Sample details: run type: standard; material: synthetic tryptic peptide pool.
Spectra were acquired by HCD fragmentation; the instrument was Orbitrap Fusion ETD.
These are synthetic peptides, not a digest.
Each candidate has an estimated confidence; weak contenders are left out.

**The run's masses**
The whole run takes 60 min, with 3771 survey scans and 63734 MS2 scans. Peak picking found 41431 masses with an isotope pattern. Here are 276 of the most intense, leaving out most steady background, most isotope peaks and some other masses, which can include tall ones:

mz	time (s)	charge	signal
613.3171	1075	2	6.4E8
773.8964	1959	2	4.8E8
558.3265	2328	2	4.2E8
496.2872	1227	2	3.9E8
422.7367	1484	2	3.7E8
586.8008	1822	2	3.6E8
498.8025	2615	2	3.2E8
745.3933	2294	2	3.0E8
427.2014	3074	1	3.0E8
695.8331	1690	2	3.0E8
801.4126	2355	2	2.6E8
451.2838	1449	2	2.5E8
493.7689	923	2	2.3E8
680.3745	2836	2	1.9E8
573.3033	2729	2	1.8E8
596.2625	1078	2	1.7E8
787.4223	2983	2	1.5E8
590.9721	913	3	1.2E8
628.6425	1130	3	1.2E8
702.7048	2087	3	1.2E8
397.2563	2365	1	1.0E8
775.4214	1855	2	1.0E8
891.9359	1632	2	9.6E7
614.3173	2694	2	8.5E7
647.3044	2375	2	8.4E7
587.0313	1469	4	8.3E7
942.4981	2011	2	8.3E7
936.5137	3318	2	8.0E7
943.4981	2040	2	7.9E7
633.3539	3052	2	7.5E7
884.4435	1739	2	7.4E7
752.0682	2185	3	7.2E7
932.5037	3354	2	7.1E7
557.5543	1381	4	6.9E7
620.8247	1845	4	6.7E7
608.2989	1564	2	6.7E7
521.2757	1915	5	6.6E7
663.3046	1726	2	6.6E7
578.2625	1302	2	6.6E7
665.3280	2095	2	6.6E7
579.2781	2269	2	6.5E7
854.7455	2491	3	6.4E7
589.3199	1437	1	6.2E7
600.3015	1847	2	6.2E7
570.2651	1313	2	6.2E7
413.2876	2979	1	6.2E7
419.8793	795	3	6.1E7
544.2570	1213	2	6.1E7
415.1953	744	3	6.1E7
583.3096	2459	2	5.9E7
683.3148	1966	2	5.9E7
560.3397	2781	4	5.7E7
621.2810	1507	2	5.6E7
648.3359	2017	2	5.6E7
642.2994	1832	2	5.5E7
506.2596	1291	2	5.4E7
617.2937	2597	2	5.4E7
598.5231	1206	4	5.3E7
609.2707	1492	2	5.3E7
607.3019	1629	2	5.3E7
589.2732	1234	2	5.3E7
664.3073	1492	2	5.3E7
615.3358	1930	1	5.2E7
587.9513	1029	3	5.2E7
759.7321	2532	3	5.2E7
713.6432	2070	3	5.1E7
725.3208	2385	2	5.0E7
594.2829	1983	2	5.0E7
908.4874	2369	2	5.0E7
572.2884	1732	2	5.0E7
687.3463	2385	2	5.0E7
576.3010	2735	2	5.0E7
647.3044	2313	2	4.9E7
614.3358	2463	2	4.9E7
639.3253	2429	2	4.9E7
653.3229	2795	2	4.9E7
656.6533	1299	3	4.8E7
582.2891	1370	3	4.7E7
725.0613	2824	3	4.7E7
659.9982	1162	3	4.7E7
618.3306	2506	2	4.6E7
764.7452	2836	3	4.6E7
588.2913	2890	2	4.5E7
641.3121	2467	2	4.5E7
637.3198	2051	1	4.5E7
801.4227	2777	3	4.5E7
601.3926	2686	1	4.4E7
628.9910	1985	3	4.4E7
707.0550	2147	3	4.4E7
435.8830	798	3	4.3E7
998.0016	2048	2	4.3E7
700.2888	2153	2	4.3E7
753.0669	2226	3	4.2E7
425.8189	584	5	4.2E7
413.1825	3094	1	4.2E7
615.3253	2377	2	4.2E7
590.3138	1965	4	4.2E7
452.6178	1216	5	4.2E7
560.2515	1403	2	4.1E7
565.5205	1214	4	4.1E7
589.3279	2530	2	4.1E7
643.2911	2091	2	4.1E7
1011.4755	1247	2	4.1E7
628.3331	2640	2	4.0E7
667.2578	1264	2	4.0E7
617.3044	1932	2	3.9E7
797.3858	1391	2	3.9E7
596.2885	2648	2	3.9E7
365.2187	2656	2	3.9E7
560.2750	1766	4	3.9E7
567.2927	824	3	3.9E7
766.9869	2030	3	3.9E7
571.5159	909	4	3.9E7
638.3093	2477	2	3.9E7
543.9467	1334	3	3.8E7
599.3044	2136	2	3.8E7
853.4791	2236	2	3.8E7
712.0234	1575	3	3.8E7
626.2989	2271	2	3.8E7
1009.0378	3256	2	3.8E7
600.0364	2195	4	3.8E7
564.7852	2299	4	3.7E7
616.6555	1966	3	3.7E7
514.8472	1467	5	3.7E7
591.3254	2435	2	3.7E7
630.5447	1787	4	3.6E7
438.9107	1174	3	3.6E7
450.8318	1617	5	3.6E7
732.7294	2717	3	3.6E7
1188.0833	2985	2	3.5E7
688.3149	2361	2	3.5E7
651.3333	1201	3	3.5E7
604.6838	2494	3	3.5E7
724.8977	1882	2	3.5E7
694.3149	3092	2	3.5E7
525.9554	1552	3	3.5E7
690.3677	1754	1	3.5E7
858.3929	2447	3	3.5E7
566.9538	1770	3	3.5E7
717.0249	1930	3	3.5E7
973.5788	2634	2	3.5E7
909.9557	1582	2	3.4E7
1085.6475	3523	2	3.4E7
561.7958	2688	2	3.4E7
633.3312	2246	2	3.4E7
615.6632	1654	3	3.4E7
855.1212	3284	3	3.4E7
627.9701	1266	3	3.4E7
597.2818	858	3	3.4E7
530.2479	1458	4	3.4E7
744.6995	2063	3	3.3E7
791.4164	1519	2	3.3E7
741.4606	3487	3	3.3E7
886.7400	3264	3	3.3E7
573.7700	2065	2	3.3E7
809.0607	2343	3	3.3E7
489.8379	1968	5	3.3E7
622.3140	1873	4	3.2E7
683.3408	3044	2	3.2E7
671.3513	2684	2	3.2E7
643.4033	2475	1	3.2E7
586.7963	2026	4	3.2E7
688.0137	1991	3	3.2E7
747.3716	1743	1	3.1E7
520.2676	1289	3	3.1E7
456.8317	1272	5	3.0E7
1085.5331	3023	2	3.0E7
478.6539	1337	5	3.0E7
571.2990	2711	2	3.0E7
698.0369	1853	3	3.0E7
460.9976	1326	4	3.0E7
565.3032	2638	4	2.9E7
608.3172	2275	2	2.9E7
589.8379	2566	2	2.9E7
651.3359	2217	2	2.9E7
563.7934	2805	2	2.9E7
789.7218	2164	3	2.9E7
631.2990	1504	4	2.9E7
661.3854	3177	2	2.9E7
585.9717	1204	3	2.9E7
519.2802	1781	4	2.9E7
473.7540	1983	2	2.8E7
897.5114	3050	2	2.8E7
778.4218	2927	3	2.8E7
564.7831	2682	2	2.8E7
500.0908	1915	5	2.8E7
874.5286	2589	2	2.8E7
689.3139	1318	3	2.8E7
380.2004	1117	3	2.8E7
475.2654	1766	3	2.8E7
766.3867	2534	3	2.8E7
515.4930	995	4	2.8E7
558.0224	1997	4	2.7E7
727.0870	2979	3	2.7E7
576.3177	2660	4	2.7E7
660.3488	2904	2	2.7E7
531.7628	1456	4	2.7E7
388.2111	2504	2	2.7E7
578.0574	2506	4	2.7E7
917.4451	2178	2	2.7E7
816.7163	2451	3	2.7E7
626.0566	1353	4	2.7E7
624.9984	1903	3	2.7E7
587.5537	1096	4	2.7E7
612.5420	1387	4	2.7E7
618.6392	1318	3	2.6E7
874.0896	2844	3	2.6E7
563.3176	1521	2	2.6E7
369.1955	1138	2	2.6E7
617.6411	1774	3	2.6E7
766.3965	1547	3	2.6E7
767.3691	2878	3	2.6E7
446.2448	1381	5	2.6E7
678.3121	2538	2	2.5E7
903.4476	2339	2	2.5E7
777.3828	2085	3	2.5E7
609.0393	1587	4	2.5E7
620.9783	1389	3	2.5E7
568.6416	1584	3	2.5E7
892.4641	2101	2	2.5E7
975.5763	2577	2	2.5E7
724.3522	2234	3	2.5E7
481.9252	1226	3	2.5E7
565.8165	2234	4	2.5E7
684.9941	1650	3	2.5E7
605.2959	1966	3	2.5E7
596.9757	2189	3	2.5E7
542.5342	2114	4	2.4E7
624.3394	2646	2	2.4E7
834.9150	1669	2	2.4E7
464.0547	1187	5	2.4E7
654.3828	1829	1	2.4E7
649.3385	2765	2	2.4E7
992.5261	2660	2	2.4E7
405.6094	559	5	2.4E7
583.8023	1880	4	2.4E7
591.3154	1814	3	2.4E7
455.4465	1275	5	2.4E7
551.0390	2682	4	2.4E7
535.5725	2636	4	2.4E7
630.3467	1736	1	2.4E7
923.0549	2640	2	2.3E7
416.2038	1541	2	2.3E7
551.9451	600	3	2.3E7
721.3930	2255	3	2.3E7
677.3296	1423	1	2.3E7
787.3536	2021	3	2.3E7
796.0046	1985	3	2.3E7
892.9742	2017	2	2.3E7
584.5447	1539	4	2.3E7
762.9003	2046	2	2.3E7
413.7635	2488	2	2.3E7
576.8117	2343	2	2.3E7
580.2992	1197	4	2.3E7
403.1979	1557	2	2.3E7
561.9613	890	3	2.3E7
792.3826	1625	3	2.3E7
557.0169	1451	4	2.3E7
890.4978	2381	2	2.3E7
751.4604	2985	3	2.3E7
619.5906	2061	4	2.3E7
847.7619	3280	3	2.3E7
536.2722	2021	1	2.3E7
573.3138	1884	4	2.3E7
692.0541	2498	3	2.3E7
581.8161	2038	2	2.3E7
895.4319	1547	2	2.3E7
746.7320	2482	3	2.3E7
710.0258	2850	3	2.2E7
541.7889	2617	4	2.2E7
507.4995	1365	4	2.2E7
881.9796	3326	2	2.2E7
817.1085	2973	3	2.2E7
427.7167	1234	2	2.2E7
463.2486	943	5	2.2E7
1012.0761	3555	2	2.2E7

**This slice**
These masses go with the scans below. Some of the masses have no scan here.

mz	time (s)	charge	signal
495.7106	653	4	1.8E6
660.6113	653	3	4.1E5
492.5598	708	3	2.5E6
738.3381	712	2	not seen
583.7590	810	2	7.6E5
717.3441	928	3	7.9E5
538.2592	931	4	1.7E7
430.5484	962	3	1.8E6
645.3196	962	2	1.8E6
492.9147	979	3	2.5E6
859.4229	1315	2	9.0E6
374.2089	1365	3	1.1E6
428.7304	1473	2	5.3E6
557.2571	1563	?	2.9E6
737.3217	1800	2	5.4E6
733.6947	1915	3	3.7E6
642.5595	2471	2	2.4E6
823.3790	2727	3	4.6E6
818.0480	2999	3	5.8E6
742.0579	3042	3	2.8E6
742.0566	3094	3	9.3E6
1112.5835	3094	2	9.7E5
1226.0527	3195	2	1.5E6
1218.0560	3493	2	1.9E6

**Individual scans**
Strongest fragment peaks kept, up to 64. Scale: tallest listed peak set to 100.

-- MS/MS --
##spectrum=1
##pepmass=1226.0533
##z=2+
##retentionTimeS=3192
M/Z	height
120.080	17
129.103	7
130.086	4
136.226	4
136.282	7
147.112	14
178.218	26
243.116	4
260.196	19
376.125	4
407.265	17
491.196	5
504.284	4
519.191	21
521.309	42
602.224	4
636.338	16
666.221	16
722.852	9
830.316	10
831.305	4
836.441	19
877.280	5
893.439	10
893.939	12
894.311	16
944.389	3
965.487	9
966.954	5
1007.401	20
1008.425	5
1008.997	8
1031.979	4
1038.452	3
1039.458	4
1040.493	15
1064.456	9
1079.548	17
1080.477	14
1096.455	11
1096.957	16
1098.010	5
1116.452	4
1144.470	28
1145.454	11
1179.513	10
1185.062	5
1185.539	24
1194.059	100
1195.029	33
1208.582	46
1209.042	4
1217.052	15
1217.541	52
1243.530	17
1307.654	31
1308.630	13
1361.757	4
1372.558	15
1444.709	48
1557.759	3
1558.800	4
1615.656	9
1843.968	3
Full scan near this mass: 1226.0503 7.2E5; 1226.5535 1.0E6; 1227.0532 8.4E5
Likeliest peptide: C(pyrocam)IDFM(ox)NNIHVENESLDNFLK
How sure: medium, 75%
Lower-ranked matches: none of these, very low, 25%
Fragment annotation:
147.11 y1
260.20 y2
407.27 y3
521.31 y4
636.34 y5
836.44 y7
965.49 y8
1079.55 y9
1208.58 y10
1307.65 y11
1444.71 y12
722.85 y12^2
1557.76 y13
893.44 y15^2
966.95 y16^2
1040.49 y17^2
1098.01 y18^2
519.19 b4
666.22 b5
894.31 b7
1007.40 b8
1144.47 b9
1243.53 b10
1372.56 b11
1615.66 b13
1096.46 b18^2
129.10 y1-18
130.09 y1-17
504.28 y4-17
1031.98 y17-17^2
602.22 b5-64
830.32 b7-64
877.28 b7-17
1179.51 b10-64
491.20 a4
1116.45 a9
1194.06 precursor-64^2
1217.05 precursor-18^2
1217.54 precursor-17^2
376.13 M(ox)NN internal
120.08 imm(F)
893.94 y15^2 M+1
1096.96 b18^2 M+1
1145.45 b9 M+1

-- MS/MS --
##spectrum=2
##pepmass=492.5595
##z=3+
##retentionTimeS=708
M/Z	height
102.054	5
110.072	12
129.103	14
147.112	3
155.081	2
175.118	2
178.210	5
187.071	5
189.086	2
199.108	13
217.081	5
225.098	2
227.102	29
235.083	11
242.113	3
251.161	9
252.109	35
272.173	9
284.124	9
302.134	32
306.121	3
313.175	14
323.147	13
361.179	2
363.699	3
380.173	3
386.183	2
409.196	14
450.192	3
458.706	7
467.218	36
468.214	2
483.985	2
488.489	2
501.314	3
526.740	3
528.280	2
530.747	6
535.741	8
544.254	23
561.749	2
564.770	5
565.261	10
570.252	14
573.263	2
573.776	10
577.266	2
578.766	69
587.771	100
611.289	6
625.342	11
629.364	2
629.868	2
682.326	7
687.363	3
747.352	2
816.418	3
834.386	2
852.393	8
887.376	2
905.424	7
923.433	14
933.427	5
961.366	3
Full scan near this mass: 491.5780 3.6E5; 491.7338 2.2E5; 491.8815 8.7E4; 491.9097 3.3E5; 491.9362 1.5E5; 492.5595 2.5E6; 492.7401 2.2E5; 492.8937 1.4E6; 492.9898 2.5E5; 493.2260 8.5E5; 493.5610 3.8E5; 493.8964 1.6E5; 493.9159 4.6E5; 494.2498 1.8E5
Likeliest peptide: NHAGGQRPDPGSPEG
How sure: high, 99%
Fragment annotation:
302.13 y3
577.27 y12^2
252.11 b2
323.15 b3
361.18 b7^2
933.43 b9
467.22 b9^2
544.25 b11^2
587.77 b12^2
187.07 y2-18
284.12 y3-18
235.08 b2-17
306.12 b3-17
458.71 b9-17^2
535.74 b11-17^2
578.77 b12-18^2
905.42 a9
155.08 PG internal
199.11 PE-28 internal
227.10 PE internal
242.11 PGS internal
468.21 PGSPE internal
102.05 imm(E)
110.07 imm(H)

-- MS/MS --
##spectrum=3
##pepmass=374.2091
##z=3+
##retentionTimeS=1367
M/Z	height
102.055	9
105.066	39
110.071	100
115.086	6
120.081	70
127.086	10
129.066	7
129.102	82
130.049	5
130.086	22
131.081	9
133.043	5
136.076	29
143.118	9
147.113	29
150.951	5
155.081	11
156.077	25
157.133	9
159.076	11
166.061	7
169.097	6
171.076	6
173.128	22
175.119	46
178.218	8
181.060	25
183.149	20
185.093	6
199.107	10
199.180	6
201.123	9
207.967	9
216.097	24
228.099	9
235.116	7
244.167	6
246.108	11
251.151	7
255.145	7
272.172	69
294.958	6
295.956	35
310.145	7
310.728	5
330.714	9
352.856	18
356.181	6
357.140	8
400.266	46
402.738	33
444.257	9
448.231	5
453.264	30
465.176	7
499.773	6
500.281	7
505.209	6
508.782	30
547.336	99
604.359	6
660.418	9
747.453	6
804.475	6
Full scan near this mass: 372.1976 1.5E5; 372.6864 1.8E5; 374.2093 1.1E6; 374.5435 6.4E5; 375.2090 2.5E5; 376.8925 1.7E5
Likeliest peptide: SQTGSLFKPR
How sure: high, 99%
Fragment annotation:
175.12 y1
272.17 y2
400.27 y3
547.34 y4
660.42 y5
330.71 y5^2
747.45 y6
804.48 y7
402.74 y7^2
453.26 y8^2
216.10 b2
255.15 y2-17
444.26 y8-18^2
508.78 y9-17^2
357.14 b4-17
131.08 TG-28 internal
159.08 TG internal
173.13 SL-28 internal
201.12 SL internal
228.10 TGS-18 internal
246.11 TGS internal
120.08 imm(F)

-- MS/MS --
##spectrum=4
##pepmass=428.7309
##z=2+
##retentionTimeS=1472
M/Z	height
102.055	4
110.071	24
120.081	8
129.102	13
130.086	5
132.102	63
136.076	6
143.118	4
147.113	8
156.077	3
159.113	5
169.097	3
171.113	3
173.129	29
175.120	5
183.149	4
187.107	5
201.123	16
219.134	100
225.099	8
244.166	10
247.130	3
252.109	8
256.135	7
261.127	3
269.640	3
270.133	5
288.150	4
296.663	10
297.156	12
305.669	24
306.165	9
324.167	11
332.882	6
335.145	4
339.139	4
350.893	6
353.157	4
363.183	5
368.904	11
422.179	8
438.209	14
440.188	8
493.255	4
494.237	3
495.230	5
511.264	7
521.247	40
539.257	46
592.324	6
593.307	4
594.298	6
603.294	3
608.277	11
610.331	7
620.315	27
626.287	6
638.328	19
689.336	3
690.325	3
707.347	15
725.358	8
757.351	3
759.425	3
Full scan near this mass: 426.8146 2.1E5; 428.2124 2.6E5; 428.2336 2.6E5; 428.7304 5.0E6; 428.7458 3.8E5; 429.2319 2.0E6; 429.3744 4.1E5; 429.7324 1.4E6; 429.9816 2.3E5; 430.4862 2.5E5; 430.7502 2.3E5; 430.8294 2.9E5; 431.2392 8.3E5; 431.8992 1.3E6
Likeliest peptide: VSHNTVSL
How sure: fairly high, 90%
Lower-ranked matches: VSHGGTVSL, very low, 5%
More than one sequence is compatible with the scan.
Fragment annotation (top candidate):
132.10 y1
219.13 y2
187.11 b2
324.17 b3
438.21 b4
539.26 b5
270.13 b5^2
638.33 b6
725.36 b7
363.18 b7^2
201.12 y2-18
169.10 b2-18
521.25 b5-18
261.13 b5-18^2
620.32 b6-18
707.35 b7-18
159.11 a2
511.26 a5
610.33 a6
225.10 SH internal
252.11 HN internal
335.15 HNT-18 internal
339.14 SHN internal
353.16 HNT internal
440.19 SHNT internal
110.07 imm(H)

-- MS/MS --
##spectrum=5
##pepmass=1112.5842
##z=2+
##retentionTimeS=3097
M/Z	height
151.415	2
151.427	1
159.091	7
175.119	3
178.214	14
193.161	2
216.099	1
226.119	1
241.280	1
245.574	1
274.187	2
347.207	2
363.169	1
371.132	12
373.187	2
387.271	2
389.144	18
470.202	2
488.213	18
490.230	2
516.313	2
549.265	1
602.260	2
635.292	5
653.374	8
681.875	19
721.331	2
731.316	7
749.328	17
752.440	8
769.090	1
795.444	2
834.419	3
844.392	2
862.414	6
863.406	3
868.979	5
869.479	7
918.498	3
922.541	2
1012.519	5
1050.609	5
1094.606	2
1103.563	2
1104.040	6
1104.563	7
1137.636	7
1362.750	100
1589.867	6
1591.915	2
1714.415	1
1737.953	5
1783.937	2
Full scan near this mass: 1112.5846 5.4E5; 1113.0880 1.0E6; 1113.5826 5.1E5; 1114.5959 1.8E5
Likeliest peptide: SWVFGGIDPQSGAAVVHEIVR
How sure: fairly high, 95%
Lower-ranked matches: SWVFGGDIPQSGAAVVHEIVR, very low, 5%
Two adjacent residues could be the other way round.
Fragment annotation (top candidate):
175.12 y1
274.19 y2
387.27 y3
516.31 y4
653.37 y5
752.44 y6
922.54 y8
1050.61 y10
1137.64 y11
1362.75 y13
681.88 y13^2
373.19 b3
862.41 b8
844.39 b8-18
834.42 a8
1103.56 precursor-18^2
216.10 QS internal
226.12 PQ internal
159.09 imm(W)
863.41 b8 M+1

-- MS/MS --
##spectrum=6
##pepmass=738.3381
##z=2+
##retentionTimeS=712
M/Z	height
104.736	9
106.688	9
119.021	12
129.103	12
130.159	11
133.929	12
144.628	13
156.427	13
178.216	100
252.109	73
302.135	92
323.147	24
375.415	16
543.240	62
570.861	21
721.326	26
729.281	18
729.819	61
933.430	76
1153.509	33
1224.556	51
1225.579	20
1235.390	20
The same neutral mass as scan 2, at another charge and at about the same time. Shared peaks include scan 2's b2, b3, b9 and y3.
Likeliest peptide: NHAGGQRPDPGSPEG
How sure: fairly high, 90%
Fragment annotation:
302.14 y3
543.24 y6
1153.51 y12
1224.56 y13
252.11 b2
323.15 b3
933.43 b9
729.82 precursor-17^2
1225.58 y13 M+1

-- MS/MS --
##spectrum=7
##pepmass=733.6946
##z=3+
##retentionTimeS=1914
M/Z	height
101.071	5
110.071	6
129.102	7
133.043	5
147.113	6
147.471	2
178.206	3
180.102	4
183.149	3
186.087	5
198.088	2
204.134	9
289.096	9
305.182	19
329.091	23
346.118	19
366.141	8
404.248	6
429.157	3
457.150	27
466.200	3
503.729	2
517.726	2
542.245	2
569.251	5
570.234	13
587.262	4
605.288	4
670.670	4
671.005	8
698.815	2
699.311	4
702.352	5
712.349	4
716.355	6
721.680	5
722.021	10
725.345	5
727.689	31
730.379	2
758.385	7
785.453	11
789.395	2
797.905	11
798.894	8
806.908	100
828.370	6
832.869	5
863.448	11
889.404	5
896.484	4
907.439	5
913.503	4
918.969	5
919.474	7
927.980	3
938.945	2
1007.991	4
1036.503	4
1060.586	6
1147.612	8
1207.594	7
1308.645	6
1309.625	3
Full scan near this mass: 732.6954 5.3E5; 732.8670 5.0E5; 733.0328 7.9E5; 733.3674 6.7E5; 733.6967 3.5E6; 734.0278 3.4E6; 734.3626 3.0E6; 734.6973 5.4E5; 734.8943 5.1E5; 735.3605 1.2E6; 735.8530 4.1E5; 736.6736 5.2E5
Likeliest peptide: QGC(cam)QLPGSSHSFQGPNLVTGK
How sure: high, 99%
Fragment annotation:
147.11 y1
204.13 y2
305.18 y3
404.25 y4
785.45 y8
913.50 y9
1060.59 y10
1147.61 y11
758.39 y15^2
806.91 y16^2
863.45 y17^2
186.09 b2
346.12 b3
587.26 b5
828.37 b8
129.10 y1-18
896.48 y9-17
797.91 y16-18^2
918.97 y18-17^2
329.09 b3-17
457.15 b4-17
569.25 b5-18
517.73 b10-18^2
698.82 b13-18^2
832.87 b16-18^2
889.40 b17-18^2
938.95 b18-18^2
101.07 a1
727.69 precursor-18^3
289.10 C(cam)Q internal
466.20 PGSSH internal
110.07 imm(H)
133.04 imm(C(cam))
919.47 y18-17^2 M+1

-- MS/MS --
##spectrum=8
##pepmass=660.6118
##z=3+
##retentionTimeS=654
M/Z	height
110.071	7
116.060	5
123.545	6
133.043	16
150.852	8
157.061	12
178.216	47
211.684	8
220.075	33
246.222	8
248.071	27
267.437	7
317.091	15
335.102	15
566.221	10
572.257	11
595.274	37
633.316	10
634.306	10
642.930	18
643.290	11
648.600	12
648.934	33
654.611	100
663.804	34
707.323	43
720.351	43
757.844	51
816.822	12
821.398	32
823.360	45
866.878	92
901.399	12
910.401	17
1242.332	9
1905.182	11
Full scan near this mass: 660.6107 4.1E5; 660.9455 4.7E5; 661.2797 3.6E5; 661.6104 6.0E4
Likeliest peptide: C(cam)SSMTSHGSSHTSGVESGGK
How sure: high, 99%
Fragment annotation:
633.32 y7
720.35 y8
821.40 y9
595.27 y13^2
663.80 y14^2
707.32 y15^2
757.84 y16^2
823.36 y17^2
866.88 y18^2
910.40 y19^2
248.07 b2
335.10 b3
816.82 b16^2
901.40 y19-18^2
317.09 b3-18
133.04 a1
220.08 a2
654.61 precursor-18^3
110.07 imm(H)

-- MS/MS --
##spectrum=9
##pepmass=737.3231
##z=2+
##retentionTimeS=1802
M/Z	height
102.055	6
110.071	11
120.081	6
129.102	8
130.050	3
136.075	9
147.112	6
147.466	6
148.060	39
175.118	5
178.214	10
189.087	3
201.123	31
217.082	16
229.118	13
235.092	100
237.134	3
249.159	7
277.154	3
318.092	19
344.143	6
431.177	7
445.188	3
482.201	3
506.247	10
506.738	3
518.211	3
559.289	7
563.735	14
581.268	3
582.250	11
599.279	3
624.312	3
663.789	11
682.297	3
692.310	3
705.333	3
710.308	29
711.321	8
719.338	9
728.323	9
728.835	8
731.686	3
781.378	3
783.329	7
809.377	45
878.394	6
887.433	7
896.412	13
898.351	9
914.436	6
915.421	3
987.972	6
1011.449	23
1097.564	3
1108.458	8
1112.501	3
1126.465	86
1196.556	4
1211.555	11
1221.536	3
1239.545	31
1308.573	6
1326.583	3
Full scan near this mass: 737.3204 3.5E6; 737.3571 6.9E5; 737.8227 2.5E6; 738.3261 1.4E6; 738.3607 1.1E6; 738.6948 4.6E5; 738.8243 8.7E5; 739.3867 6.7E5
Likeliest peptide: DLDTHQVSDDLSE
How sure: high, 99%
Fragment annotation:
148.06 y1
235.09 y2
229.12 b2
344.14 b3
445.19 b4
582.25 b5
710.31 b6
809.38 b7
896.41 b8
1126.47 b10
563.74 b10^2
1239.55 b11
1326.58 b12
663.79 b12^2
130.05 y1-18
217.08 y2-18
878.39 b8-18
1108.46 b10-18
1221.54 b11-18
1308.57 b12-18
201.12 a2
781.38 a7
1211.56 a11
728.32 precursor-18^2
318.09 SDD internal
431.18 SDDL internal
482.20 DTHQ internal
102.06 imm(E)
110.07 imm(H)
711.32 b6 M+1
728.84 precursor-18^2 M+1

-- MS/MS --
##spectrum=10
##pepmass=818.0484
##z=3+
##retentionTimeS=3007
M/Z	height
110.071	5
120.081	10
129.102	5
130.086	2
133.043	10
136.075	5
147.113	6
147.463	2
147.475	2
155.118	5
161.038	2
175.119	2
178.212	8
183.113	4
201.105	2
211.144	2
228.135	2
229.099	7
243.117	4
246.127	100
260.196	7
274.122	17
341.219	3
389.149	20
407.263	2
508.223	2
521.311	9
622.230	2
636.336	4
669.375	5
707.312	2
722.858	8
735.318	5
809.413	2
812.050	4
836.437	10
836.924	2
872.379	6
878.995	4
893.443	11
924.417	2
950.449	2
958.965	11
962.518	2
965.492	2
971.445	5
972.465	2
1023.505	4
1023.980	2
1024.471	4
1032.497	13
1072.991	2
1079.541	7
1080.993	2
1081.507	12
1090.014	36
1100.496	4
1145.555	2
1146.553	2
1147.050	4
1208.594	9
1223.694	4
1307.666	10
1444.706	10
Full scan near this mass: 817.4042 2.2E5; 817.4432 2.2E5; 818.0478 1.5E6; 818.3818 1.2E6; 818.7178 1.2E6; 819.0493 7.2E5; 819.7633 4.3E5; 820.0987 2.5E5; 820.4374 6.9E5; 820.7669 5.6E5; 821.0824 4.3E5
Likeliest peptide: C(cam)IDFMNNIHVENESLDNFLK
How sure: high, 99%
Fragment annotation:
147.11 y1
260.20 y2
407.26 y3
521.31 y4
636.34 y5
965.49 y8
1079.54 y9
1208.59 y10
1444.71 y12
722.86 y12^2
893.44 y15^2
958.97 y16^2
1032.50 y17^2
1090.01 y18^2
1146.55 y19^2
274.12 b2
389.15 b3
129.10 y1-18
130.09 y1-17
950.45 y16-17^2
1023.51 y17-18^2
1023.98 y17-17^2
1080.99 y18-18^2
1081.51 y18-17^2
735.32 b12-18^2
133.04 a1
246.13 a2
812.05 precursor-18^3
228.14 NI internal
110.07 imm(H)
120.08 imm(F)
1024.47 y17-17^2 M+1
1147.05 y19^2 M+1

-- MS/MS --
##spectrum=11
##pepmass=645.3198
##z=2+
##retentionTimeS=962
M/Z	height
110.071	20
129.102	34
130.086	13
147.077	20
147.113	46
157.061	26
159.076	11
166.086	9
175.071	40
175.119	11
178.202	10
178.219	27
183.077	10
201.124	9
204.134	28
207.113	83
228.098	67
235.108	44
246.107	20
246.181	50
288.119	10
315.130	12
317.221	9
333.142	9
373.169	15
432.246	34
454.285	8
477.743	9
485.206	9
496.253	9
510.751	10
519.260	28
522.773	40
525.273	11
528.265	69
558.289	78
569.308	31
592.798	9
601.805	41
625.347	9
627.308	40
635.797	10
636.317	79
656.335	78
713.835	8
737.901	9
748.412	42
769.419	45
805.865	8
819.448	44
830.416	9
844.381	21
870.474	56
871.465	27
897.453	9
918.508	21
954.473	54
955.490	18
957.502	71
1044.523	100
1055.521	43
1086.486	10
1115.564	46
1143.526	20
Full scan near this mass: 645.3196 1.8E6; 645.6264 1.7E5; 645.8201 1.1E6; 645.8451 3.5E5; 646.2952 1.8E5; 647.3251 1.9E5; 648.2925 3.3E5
Likeliest peptide: SSASSTLSHGEVK
How sure: high, 99%
Fragment annotation:
147.11 y1
246.18 y2
432.25 y4
569.31 y5
656.34 y6
769.42 y7
870.47 y8
957.50 y9
1044.52 y10
522.77 y10^2
1115.56 y11
558.29 y11^2
601.81 y12^2
175.07 b2
246.11 b3
333.14 b4
1143.53 b12
129.10 y1-18
130.09 y1-17
592.80 y12-18^2
157.06 b2-18
228.10 b3-18
315.13 b4-18
147.08 a2
636.32 precursor-18^2
159.08 SA internal
201.12 LS internal
110.07 imm(H)
871.47 y8 M+1

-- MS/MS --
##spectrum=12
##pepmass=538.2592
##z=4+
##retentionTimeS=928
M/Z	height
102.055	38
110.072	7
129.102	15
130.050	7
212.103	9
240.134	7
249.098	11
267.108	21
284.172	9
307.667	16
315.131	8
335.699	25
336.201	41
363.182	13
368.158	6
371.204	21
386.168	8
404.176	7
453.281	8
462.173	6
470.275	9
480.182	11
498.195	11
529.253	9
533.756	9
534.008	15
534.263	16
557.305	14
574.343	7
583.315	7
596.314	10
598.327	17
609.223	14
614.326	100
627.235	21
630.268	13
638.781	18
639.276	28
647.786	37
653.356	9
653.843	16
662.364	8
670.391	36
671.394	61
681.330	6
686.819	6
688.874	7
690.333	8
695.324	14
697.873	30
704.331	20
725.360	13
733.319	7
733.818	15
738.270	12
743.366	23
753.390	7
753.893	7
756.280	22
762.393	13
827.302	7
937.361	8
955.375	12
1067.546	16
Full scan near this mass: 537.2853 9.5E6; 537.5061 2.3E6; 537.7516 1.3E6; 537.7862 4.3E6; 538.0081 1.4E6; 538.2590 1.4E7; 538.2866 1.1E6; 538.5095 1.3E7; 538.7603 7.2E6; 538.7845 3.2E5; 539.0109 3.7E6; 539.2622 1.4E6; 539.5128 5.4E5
Likeliest peptide: EHSGSEEAQKPNLEGSVSHK
How sure: high, 99%
Fragment annotation:
284.17 y2
371.20 y3
470.28 y4
557.31 y5
614.33 y6
307.67 y6^2
743.37 y7
1067.55 y10
598.33 y11^2
697.87 y13^2
762.39 y14^2
267.11 b2
498.20 b5
627.24 b6
756.28 b7
955.38 b9
647.79 b12^2
704.33 b13^2
129.10 y1-18
596.31 y6-18
725.36 y7-18
363.18 y7-18^2
653.84 y12-17^2
688.87 y13-18^2
753.39 y14-18^2
249.10 b2-18
480.18 b5-18
609.22 b6-18
738.27 b7-18
937.36 b9-18
638.78 b12-18^2
639.28 b12-17^2
695.32 b13-18^2
102.06 a1
533.76 precursor-18^4
534.01 precursor-17^4
212.10 PN internal
453.28 KPNL internal
110.07 imm(H)
534.26 precursor-17^4 M+1
753.89 y14-18^2 M+1

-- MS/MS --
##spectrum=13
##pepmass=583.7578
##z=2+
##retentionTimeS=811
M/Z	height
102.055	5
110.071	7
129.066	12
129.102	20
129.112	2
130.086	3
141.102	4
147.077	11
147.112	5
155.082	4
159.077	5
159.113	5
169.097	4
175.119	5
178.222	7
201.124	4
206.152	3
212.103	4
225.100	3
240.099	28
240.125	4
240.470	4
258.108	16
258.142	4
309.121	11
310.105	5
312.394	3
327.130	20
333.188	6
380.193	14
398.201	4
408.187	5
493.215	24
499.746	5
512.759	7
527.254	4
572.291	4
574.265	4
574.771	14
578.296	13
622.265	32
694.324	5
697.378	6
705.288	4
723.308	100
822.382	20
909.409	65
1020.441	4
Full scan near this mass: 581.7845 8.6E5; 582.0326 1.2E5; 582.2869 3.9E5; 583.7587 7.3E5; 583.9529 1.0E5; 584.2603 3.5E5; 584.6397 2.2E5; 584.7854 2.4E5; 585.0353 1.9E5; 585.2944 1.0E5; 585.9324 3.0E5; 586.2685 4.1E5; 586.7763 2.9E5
Likeliest peptide: EQSVTEC(cam)ASR
How sure: high, 99%
Fragment annotation:
175.12 y1
333.19 y3
493.22 y4
622.27 y5
723.31 y6
822.38 y7
909.41 y8
258.11 b2
1020.44 y9-17
240.10 b2-18
327.13 b3-18
102.06 a1
159.08 AS internal
201.12 VT internal
129.11 imm(R)

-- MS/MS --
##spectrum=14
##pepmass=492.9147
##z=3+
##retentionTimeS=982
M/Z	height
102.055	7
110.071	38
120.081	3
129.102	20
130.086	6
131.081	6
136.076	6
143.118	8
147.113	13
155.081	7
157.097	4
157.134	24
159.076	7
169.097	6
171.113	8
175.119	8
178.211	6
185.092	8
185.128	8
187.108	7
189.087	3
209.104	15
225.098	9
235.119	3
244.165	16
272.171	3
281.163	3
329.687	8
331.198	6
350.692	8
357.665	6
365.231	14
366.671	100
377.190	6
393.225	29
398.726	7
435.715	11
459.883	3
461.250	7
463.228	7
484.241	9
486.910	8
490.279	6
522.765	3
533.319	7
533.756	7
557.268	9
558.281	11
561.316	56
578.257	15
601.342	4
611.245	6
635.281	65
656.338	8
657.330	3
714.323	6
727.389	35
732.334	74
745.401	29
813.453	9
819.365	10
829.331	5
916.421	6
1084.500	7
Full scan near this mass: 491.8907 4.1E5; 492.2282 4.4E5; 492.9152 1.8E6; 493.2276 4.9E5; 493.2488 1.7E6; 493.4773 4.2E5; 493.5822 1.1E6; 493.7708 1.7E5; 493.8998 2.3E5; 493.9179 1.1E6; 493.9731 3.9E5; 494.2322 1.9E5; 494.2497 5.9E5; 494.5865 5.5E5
Likeliest peptide: ALAHPAPSPGSC(cam)SPK
How sure: high, 99%
Fragment annotation:
147.11 y1
244.17 y2
331.20 y3
578.26 y5
635.28 y6
732.33 y7
366.67 y7^2
819.37 y8
916.42 y9
1084.50 y11
185.13 b2
393.23 b4
490.28 b5
561.32 b6
281.16 b6^2
329.69 b7^2
745.40 b8
129.10 y1-18
130.09 y1-17
157.10 y3-18^2
714.32 y7-18
357.67 y7-18^2
533.76 y11-18^2
727.39 b8-18
157.13 a2
365.23 a4
533.32 a6
486.91 precursor-18^3
155.08 PG internal
169.10 PA internal
185.09 PS internal
209.10 AH internal
235.12 HP internal
377.19 AHPA internal
110.07 imm(H)

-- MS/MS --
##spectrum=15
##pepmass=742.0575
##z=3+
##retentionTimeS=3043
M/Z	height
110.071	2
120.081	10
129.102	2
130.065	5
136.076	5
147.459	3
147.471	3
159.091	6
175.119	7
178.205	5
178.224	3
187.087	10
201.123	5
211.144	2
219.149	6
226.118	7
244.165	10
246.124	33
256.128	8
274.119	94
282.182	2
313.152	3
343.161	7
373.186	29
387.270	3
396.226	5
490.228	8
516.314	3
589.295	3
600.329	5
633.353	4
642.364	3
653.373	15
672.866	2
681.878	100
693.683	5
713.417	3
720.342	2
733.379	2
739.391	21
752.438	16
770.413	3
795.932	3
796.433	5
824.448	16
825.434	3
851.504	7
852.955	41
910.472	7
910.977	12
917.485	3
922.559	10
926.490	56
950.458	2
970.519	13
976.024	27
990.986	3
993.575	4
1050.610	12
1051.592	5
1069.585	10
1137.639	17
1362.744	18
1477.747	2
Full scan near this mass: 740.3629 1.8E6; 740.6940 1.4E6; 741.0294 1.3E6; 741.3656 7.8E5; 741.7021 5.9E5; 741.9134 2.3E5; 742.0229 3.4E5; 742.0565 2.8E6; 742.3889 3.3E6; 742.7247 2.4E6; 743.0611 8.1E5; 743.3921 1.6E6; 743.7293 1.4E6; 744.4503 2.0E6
The same neutral mass as scan 5, at another charge. Recurring here: that scan's y4, y5, y6, y8, y10, y11, y13 and y13^2.
Likeliest peptide: SWVFGGIDPQSGAAVVHEIVR
How sure: high, 99%
Fragment annotation:
175.12 y1
387.27 y3
516.31 y4
653.37 y5
752.44 y6
851.50 y7
922.56 y8
993.58 y9
1050.61 y10
1137.64 y11
633.35 y12^2
1362.74 y13
681.88 y13^2
739.39 y14^2
795.93 y15^2
824.45 y16^2
852.96 y17^2
926.49 y18^2
274.12 b2
373.19 b3
672.87 y13-18^2
917.49 y18-18^2
246.12 a2
226.12 PQ internal
313.15 PQS internal
343.16 GGID internal
110.07 imm(H)
120.08 imm(F)
159.09 imm(W)
796.43 y15^2 M+1

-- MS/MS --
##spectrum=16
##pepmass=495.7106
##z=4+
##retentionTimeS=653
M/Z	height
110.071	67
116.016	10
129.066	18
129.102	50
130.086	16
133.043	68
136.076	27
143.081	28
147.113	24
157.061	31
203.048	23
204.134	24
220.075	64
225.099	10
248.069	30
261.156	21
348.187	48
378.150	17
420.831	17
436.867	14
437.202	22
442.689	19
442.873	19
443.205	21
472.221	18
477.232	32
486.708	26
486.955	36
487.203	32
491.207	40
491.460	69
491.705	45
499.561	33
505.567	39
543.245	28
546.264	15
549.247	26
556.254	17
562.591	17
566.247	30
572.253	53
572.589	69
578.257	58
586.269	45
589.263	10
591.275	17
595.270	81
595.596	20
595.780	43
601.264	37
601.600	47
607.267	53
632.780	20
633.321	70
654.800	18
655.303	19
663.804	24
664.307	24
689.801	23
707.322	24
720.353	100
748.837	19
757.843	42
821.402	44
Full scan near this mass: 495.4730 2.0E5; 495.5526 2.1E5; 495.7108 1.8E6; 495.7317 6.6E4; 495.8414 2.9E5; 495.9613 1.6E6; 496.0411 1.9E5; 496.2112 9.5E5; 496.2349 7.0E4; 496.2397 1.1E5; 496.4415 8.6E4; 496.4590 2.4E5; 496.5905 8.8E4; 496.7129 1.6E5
The same neutral mass as scan 8, in a different charge state and at about the same time. Shared peaks include that scan's b2, y7, y8, y9, y13^2, y14^2, y15^2 and y16^2.
Likeliest peptide: C(cam)SSMTSHGSSHTSGVESGGK
How sure: high, 99%
Fragment annotation:
147.11 y1
204.13 y2
261.16 y3
348.19 y4
477.23 y5
633.32 y7
720.35 y8
821.40 y9
595.27 y13^2
663.80 y14^2
442.87 y14^3
707.32 y15^2
757.84 y16^2
505.57 y16^3
549.25 y17^3
578.26 y18^3
607.27 y19^3
248.07 b2
420.83 b12^3
129.10 y1-18
130.09 y1-17
586.27 y13-18^2
654.80 y14-18^2
748.84 y16-18^2
133.04 a1
220.08 a2
491.21 precursor-18^4
225.10 SH internal
110.07 imm(H)
443.21 y14^3 M+1
491.46 precursor-18^4 M+1
491.71 precursor-18^4 M+2
595.78 y13^2 M+1
655.30 y14-18^2 M+1
664.31 y14^2 M+1

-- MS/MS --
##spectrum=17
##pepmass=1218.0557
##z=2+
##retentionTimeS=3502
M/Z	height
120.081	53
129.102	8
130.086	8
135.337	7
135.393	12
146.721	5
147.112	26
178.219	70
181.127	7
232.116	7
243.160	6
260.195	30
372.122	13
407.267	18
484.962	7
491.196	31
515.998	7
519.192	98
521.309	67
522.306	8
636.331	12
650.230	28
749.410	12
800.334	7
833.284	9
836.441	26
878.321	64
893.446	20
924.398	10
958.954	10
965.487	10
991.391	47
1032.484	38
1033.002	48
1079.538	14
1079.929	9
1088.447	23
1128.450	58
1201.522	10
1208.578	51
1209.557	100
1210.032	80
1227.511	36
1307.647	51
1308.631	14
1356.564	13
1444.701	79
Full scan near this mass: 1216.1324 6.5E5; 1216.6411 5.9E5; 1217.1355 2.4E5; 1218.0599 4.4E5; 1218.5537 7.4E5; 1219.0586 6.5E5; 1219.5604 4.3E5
Against scan 10, the neutral mass is about 17.03 Da lighter. Shared peaks include scan 10's y5, y8, y9, y10, y12, y15^2, y16^2 and y17^2. Shifted by that mass: scan 10's b3 to 372.12.
Likeliest peptide: C(pyrocam)IDFMNNIHVENESLDNFLK
How sure: medium, 70%
Lower-ranked matches: none of these, very low, 30%
Fragment annotation:
147.11 y1
260.20 y2
407.27 y3
521.31 y4
636.33 y5
749.41 y6
836.44 y7
965.49 y8
1079.54 y9
1208.58 y10
1307.65 y11
1444.70 y12
893.45 y15^2
958.95 y16^2
1032.48 y17^2
372.12 b3
519.19 b4
650.23 b5
878.32 b7
991.39 b8
1128.45 b9
1227.51 b10
1356.56 b11
800.33 b13^2
1088.45 b18^2
129.10 y1-18
130.09 y1-17
1079.93 b18-17^2
491.20 a4
1209.56 precursor-17^2
120.08 imm(F)
522.31 y4 M+1
1033.00 y17^2 M+1
1308.63 y11 M+1

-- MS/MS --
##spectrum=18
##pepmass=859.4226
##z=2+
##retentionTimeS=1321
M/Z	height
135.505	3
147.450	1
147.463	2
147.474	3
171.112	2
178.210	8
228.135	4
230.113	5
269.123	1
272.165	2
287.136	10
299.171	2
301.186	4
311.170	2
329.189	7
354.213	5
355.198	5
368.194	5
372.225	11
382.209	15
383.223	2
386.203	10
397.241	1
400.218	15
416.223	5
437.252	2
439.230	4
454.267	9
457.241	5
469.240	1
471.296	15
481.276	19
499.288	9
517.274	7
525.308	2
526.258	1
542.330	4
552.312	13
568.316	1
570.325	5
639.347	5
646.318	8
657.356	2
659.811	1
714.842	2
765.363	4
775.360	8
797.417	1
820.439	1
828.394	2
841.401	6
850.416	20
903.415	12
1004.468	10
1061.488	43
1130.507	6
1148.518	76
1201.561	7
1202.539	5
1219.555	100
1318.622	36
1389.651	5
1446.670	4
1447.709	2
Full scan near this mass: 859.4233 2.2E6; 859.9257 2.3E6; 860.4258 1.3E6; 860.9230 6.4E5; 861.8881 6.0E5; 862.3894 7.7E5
Likeliest peptide: LGTGAVASGTQEETSGPR
How sure: high, 99%
Fragment annotation:
416.22 y4
517.27 y5
646.32 y6
775.36 y7
903.42 y8
1004.47 y9
1061.49 y10
1148.52 y11
1219.56 y12
1318.62 y13
659.81 y13^2
171.11 b2
272.17 b3
400.22 b5
499.29 b6
570.33 b7
657.36 b8
1201.56 b13
1389.65 b15
1446.67 b16
1130.51 y11-18
1202.54 y12-17
714.84 y15-18^2
765.36 y16-18^2
311.17 b4-18
382.21 b5-18
481.28 b6-18
552.31 b7-18
639.35 b8-18
797.42 b10-18
372.23 a5
471.30 a6
542.33 a7
850.42 precursor-18^2
228.14 GAV internal
230.11 TQ internal
269.12 GTQ-18 internal
287.14 GTQ internal
299.17 GAVA internal

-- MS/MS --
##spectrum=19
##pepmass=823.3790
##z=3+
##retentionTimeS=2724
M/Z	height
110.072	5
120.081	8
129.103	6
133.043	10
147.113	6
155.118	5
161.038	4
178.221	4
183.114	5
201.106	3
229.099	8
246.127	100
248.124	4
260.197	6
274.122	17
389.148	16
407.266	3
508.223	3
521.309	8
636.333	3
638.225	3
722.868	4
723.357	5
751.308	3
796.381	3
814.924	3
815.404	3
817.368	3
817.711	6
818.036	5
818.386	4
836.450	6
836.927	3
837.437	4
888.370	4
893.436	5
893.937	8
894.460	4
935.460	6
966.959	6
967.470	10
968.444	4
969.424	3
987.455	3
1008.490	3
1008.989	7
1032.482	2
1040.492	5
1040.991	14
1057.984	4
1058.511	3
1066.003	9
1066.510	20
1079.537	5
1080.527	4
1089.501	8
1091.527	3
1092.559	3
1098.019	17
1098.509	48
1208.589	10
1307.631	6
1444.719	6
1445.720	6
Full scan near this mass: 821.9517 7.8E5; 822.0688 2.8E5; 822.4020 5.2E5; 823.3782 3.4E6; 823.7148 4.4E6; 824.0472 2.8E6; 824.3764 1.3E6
Against scan 10, the neutral mass is about 15.99 Da heavier. Recurring here: scan 10's y3, y4, y5, y9, y10, y12, y12^2 and y15^2. Moved by the same mass, divided by the ion's charge: scan 10's y16^2 to 966.96, y17^2 to 1040.49, y18^2 to 1098.02.
Likeliest peptide: C(cam)IDFM(ox)NNIHVENESLDNFLK
How sure: high, 99%
Fragment annotation:
147.11 y1
260.20 y2
407.27 y3
521.31 y4
636.33 y5
836.45 y7
1079.54 y9
1208.59 y10
1307.63 y11
1444.72 y12
722.87 y12^2
893.44 y15^2
966.96 y16^2
1040.49 y17^2
1098.02 y18^2
274.12 b2
389.15 b3
129.10 y1-18
1008.49 y17-64^2
1066.00 y18-64^2
1089.50 y18-17^2
133.04 a1
246.13 a2
817.37 precursor-18^3
817.71 precursor-17^3
110.07 imm(H)
120.08 imm(F)
818.04 precursor-17^3 M+1
893.94 y15^2 M+1
967.47 y16^2 M+1
1066.51 y18-64^2 M+1
1080.53 y9 M+1
1445.72 y12 M+1

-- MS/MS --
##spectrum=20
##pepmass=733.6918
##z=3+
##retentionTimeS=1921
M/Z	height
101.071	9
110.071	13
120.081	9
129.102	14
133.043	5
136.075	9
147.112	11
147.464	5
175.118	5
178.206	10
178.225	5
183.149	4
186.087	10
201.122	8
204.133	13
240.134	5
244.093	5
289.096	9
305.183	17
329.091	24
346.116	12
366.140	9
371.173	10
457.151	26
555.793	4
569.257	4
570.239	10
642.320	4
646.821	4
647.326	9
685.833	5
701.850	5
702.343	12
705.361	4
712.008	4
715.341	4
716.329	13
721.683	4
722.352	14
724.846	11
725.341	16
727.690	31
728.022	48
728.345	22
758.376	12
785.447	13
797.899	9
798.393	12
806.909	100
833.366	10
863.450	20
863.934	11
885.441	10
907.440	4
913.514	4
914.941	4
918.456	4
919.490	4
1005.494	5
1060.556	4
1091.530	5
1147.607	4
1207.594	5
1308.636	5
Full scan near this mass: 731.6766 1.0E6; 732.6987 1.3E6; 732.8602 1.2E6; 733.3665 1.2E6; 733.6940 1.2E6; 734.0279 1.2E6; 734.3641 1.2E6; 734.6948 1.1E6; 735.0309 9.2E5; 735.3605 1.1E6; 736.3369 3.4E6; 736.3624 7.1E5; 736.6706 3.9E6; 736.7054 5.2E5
The same precursor as scan 7 and at about the same time. The peaks in common include that scan's y2, y3, y8, y9, y11, y15^2, y16^2 and y17^2.
Likeliest peptide: QGC(cam)QLPGSSHSFQGPNLVTGK
How sure: high, 99%
Fragment annotation:
147.11 y1
204.13 y2
305.18 y3
785.45 y8
913.51 y9
1060.56 y10
1147.61 y11
758.38 y15^2
806.91 y16^2
863.45 y17^2
186.09 b2
346.12 b3
570.24 b11^2
129.10 y1-18
797.90 y16-18^2
798.39 y16-17^2
918.46 y18-18^2
329.09 b3-17
457.15 b4-17
569.26 b5-18
833.37 b16-17^2
101.07 a1
727.69 precursor-18^3
728.02 precursor-17^3
201.12 VT internal
289.10 C(cam)Q internal
110.07 imm(H)
120.08 imm(F)
133.04 imm(C(cam))
728.35 precursor-17^3 M+1

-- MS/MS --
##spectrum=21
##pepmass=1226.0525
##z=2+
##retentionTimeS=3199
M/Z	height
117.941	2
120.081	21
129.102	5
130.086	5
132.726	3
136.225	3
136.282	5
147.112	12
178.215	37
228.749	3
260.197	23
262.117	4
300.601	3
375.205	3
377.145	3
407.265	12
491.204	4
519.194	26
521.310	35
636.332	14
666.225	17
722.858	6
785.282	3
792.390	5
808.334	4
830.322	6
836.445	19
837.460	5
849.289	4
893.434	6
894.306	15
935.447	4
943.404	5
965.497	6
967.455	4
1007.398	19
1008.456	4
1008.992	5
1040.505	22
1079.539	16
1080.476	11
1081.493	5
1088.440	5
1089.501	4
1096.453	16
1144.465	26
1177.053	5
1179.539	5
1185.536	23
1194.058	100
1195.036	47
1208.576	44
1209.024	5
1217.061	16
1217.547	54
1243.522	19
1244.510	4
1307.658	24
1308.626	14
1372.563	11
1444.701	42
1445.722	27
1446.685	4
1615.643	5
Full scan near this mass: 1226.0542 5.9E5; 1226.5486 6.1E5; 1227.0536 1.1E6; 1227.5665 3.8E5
Against scan 19, this peptide measures about 17.02 Da lighter. The peaks in common include that scan's y7, y9, y10, y11, y12, y12^2, y15^2 and y17^2.
Likeliest peptide: C(pyrocam)IDFM(ox)NNIHVENESLDNFLK
How sure: medium, 70%
Lower-ranked matches: none of these, very low, 30%
Fragment annotation:
147.11 y1
260.20 y2
407.27 y3
521.31 y4
636.33 y5
836.45 y7
965.50 y8
1079.54 y9
1208.58 y10
1307.66 y11
1444.70 y12
722.86 y12^2
893.43 y15^2
1040.51 y17^2
519.19 b4
666.23 b5
894.31 b7
1007.40 b8
1144.47 b9
1243.52 b10
1372.56 b11
1615.64 b13
808.33 b13^2
1096.45 b18^2
129.10 y1-18
130.09 y1-17
1089.50 y18-17^2
830.32 b7-64
943.40 b8-64
1179.54 b10-64
1194.06 precursor-64^2
1217.06 precursor-18^2
1217.55 precursor-17^2
262.12 NF internal
375.21 NFL internal
377.15 DNF internal
120.08 imm(F)
837.46 y7 M+1
1244.51 b10 M+1
1445.72 y12 M+1

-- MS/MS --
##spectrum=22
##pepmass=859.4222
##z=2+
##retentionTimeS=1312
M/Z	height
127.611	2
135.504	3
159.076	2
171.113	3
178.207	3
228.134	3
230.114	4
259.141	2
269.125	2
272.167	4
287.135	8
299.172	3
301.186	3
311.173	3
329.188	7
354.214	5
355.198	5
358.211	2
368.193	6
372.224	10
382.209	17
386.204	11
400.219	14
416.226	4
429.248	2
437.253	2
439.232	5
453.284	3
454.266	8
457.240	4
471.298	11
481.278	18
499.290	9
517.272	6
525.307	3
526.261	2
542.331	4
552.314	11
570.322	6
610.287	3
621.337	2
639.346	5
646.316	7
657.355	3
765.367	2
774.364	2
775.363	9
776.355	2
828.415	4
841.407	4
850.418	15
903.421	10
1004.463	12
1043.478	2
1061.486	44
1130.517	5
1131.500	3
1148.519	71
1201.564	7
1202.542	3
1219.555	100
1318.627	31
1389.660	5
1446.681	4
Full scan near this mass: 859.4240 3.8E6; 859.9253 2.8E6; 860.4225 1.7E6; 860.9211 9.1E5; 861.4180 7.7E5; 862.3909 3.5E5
The same precursor as scan 18 and at about the same time. Recurring here: scan 18's y6, y7, y8, y9, y10, y11, y12 and y13.
Likeliest peptide: LGTGAVASGTQEETSGPR
How sure: high, 99%
Fragment annotation:
416.23 y4
517.27 y5
646.32 y6
775.36 y7
903.42 y8
1004.46 y9
1061.49 y10
1148.52 y11
1219.56 y12
610.29 y12^2
1318.63 y13
774.36 y16^2
171.11 b2
272.17 b3
329.19 b4
400.22 b5
499.29 b6
570.32 b7
657.36 b8
1201.56 b13
1389.66 b15
1446.68 b16
1043.48 y10-18
1130.52 y11-18
1131.50 y11-17
1202.54 y12-17
765.37 y16-18^2
311.17 b4-18
382.21 b5-18
481.28 b6-18
552.31 b7-18
639.35 b8-18
301.19 a4
372.22 a5
471.30 a6
542.33 a7
850.42 precursor-18^2
159.08 GT internal
228.13 GAV internal
230.11 TQ internal
269.13 GTQ-18 internal
287.14 GTQ internal
299.17 GAVA internal
776.36 y7 M+1

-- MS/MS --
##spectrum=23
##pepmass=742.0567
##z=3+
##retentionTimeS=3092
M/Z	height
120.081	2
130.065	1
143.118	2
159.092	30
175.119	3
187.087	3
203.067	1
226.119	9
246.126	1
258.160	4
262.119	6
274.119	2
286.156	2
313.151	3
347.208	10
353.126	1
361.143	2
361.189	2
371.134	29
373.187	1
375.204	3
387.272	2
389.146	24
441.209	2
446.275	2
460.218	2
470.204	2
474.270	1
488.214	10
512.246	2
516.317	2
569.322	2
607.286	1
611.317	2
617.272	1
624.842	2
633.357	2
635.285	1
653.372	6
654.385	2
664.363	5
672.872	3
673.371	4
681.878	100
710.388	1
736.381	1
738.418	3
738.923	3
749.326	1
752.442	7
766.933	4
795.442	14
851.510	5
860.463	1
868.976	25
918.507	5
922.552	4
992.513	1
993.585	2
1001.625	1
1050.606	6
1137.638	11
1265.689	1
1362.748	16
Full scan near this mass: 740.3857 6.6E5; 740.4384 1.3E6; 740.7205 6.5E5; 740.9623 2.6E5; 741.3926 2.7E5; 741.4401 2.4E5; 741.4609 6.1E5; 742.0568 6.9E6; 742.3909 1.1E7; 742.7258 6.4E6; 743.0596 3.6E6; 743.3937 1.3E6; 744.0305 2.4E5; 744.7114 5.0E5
Same precursor as scan 15. Shared peaks include scan 15's y7, y8, y9, y10, y11, y12^2, y13 and y13^2.
Likeliest peptide: SWVFGGIDPQSGAAVVHEIVR
How sure: high, 98%
Fragment annotation:
175.12 y1
387.27 y3
516.32 y4
653.37 y5
752.44 y6
851.51 y7
922.55 y8
993.59 y9
1050.61 y10
1137.64 y11
569.32 y11^2
1265.69 y12
633.36 y12^2
1362.75 y13
681.88 y13^2
274.12 b2
373.19 b3
624.84 y12-17^2
672.87 y13-18^2
673.37 y13-17^2
246.13 a2
736.38 precursor-17^3
226.12 PQ internal
258.16 WV-28 internal
262.12 FGG internal
286.16 WV internal
313.15 PQS internal
361.19 VFGG internal
375.20 FGGI internal
441.21 PQSGA internal
512.25 PQSGAA internal
120.08 imm(F)
159.09 imm(W)
654.39 y5 M+1

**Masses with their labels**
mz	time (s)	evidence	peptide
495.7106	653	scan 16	C(cam)SSMTSHGSSHTSGVESGGK
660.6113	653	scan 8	C(cam)SSMTSHGSSHTSGVESGGK
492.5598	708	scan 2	NHAGGQRPDPGSPEG
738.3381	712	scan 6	NHAGGQRPDPGSPEG
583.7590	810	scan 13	EQSVTEC(cam)ASR
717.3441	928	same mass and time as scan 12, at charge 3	EHSGSEEAQKPNLEGSVSHK
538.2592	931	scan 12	EHSGSEEAQKPNLEGSVSHK
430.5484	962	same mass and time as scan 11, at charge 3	SSASSTLSHGEVK
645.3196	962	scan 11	SSASSTLSHGEVK
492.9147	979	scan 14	ALAHPAPSPGSC(cam)SPK
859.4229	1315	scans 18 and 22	LGTGAVASGTQEETSGPR
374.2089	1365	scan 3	SQTGSLFKPR
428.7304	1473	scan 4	VSHNTVSL
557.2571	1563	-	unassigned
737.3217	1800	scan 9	DLDTHQVSDDLSE
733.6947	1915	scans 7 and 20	QGC(cam)QLPGSSHSFQGPNLVTGK
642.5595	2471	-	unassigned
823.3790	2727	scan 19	C(cam)IDFM(ox)NNIHVENESLDNFLK
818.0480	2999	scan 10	C(cam)IDFMNNIHVENESLDNFLK
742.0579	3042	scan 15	SWVFGGIDPQSGAAVVHEIVR
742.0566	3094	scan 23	SWVFGGIDPQSGAAVVHEIVR
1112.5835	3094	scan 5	SWVFGGIDPQSGAAVVHEIVR
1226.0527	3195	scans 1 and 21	C(pyrocam)IDFM(ox)NNIHVENESLDNFLK (uncertain)
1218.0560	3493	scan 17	C(pyrocam)IDFMNNIHVENESLDNFLK (uncertain)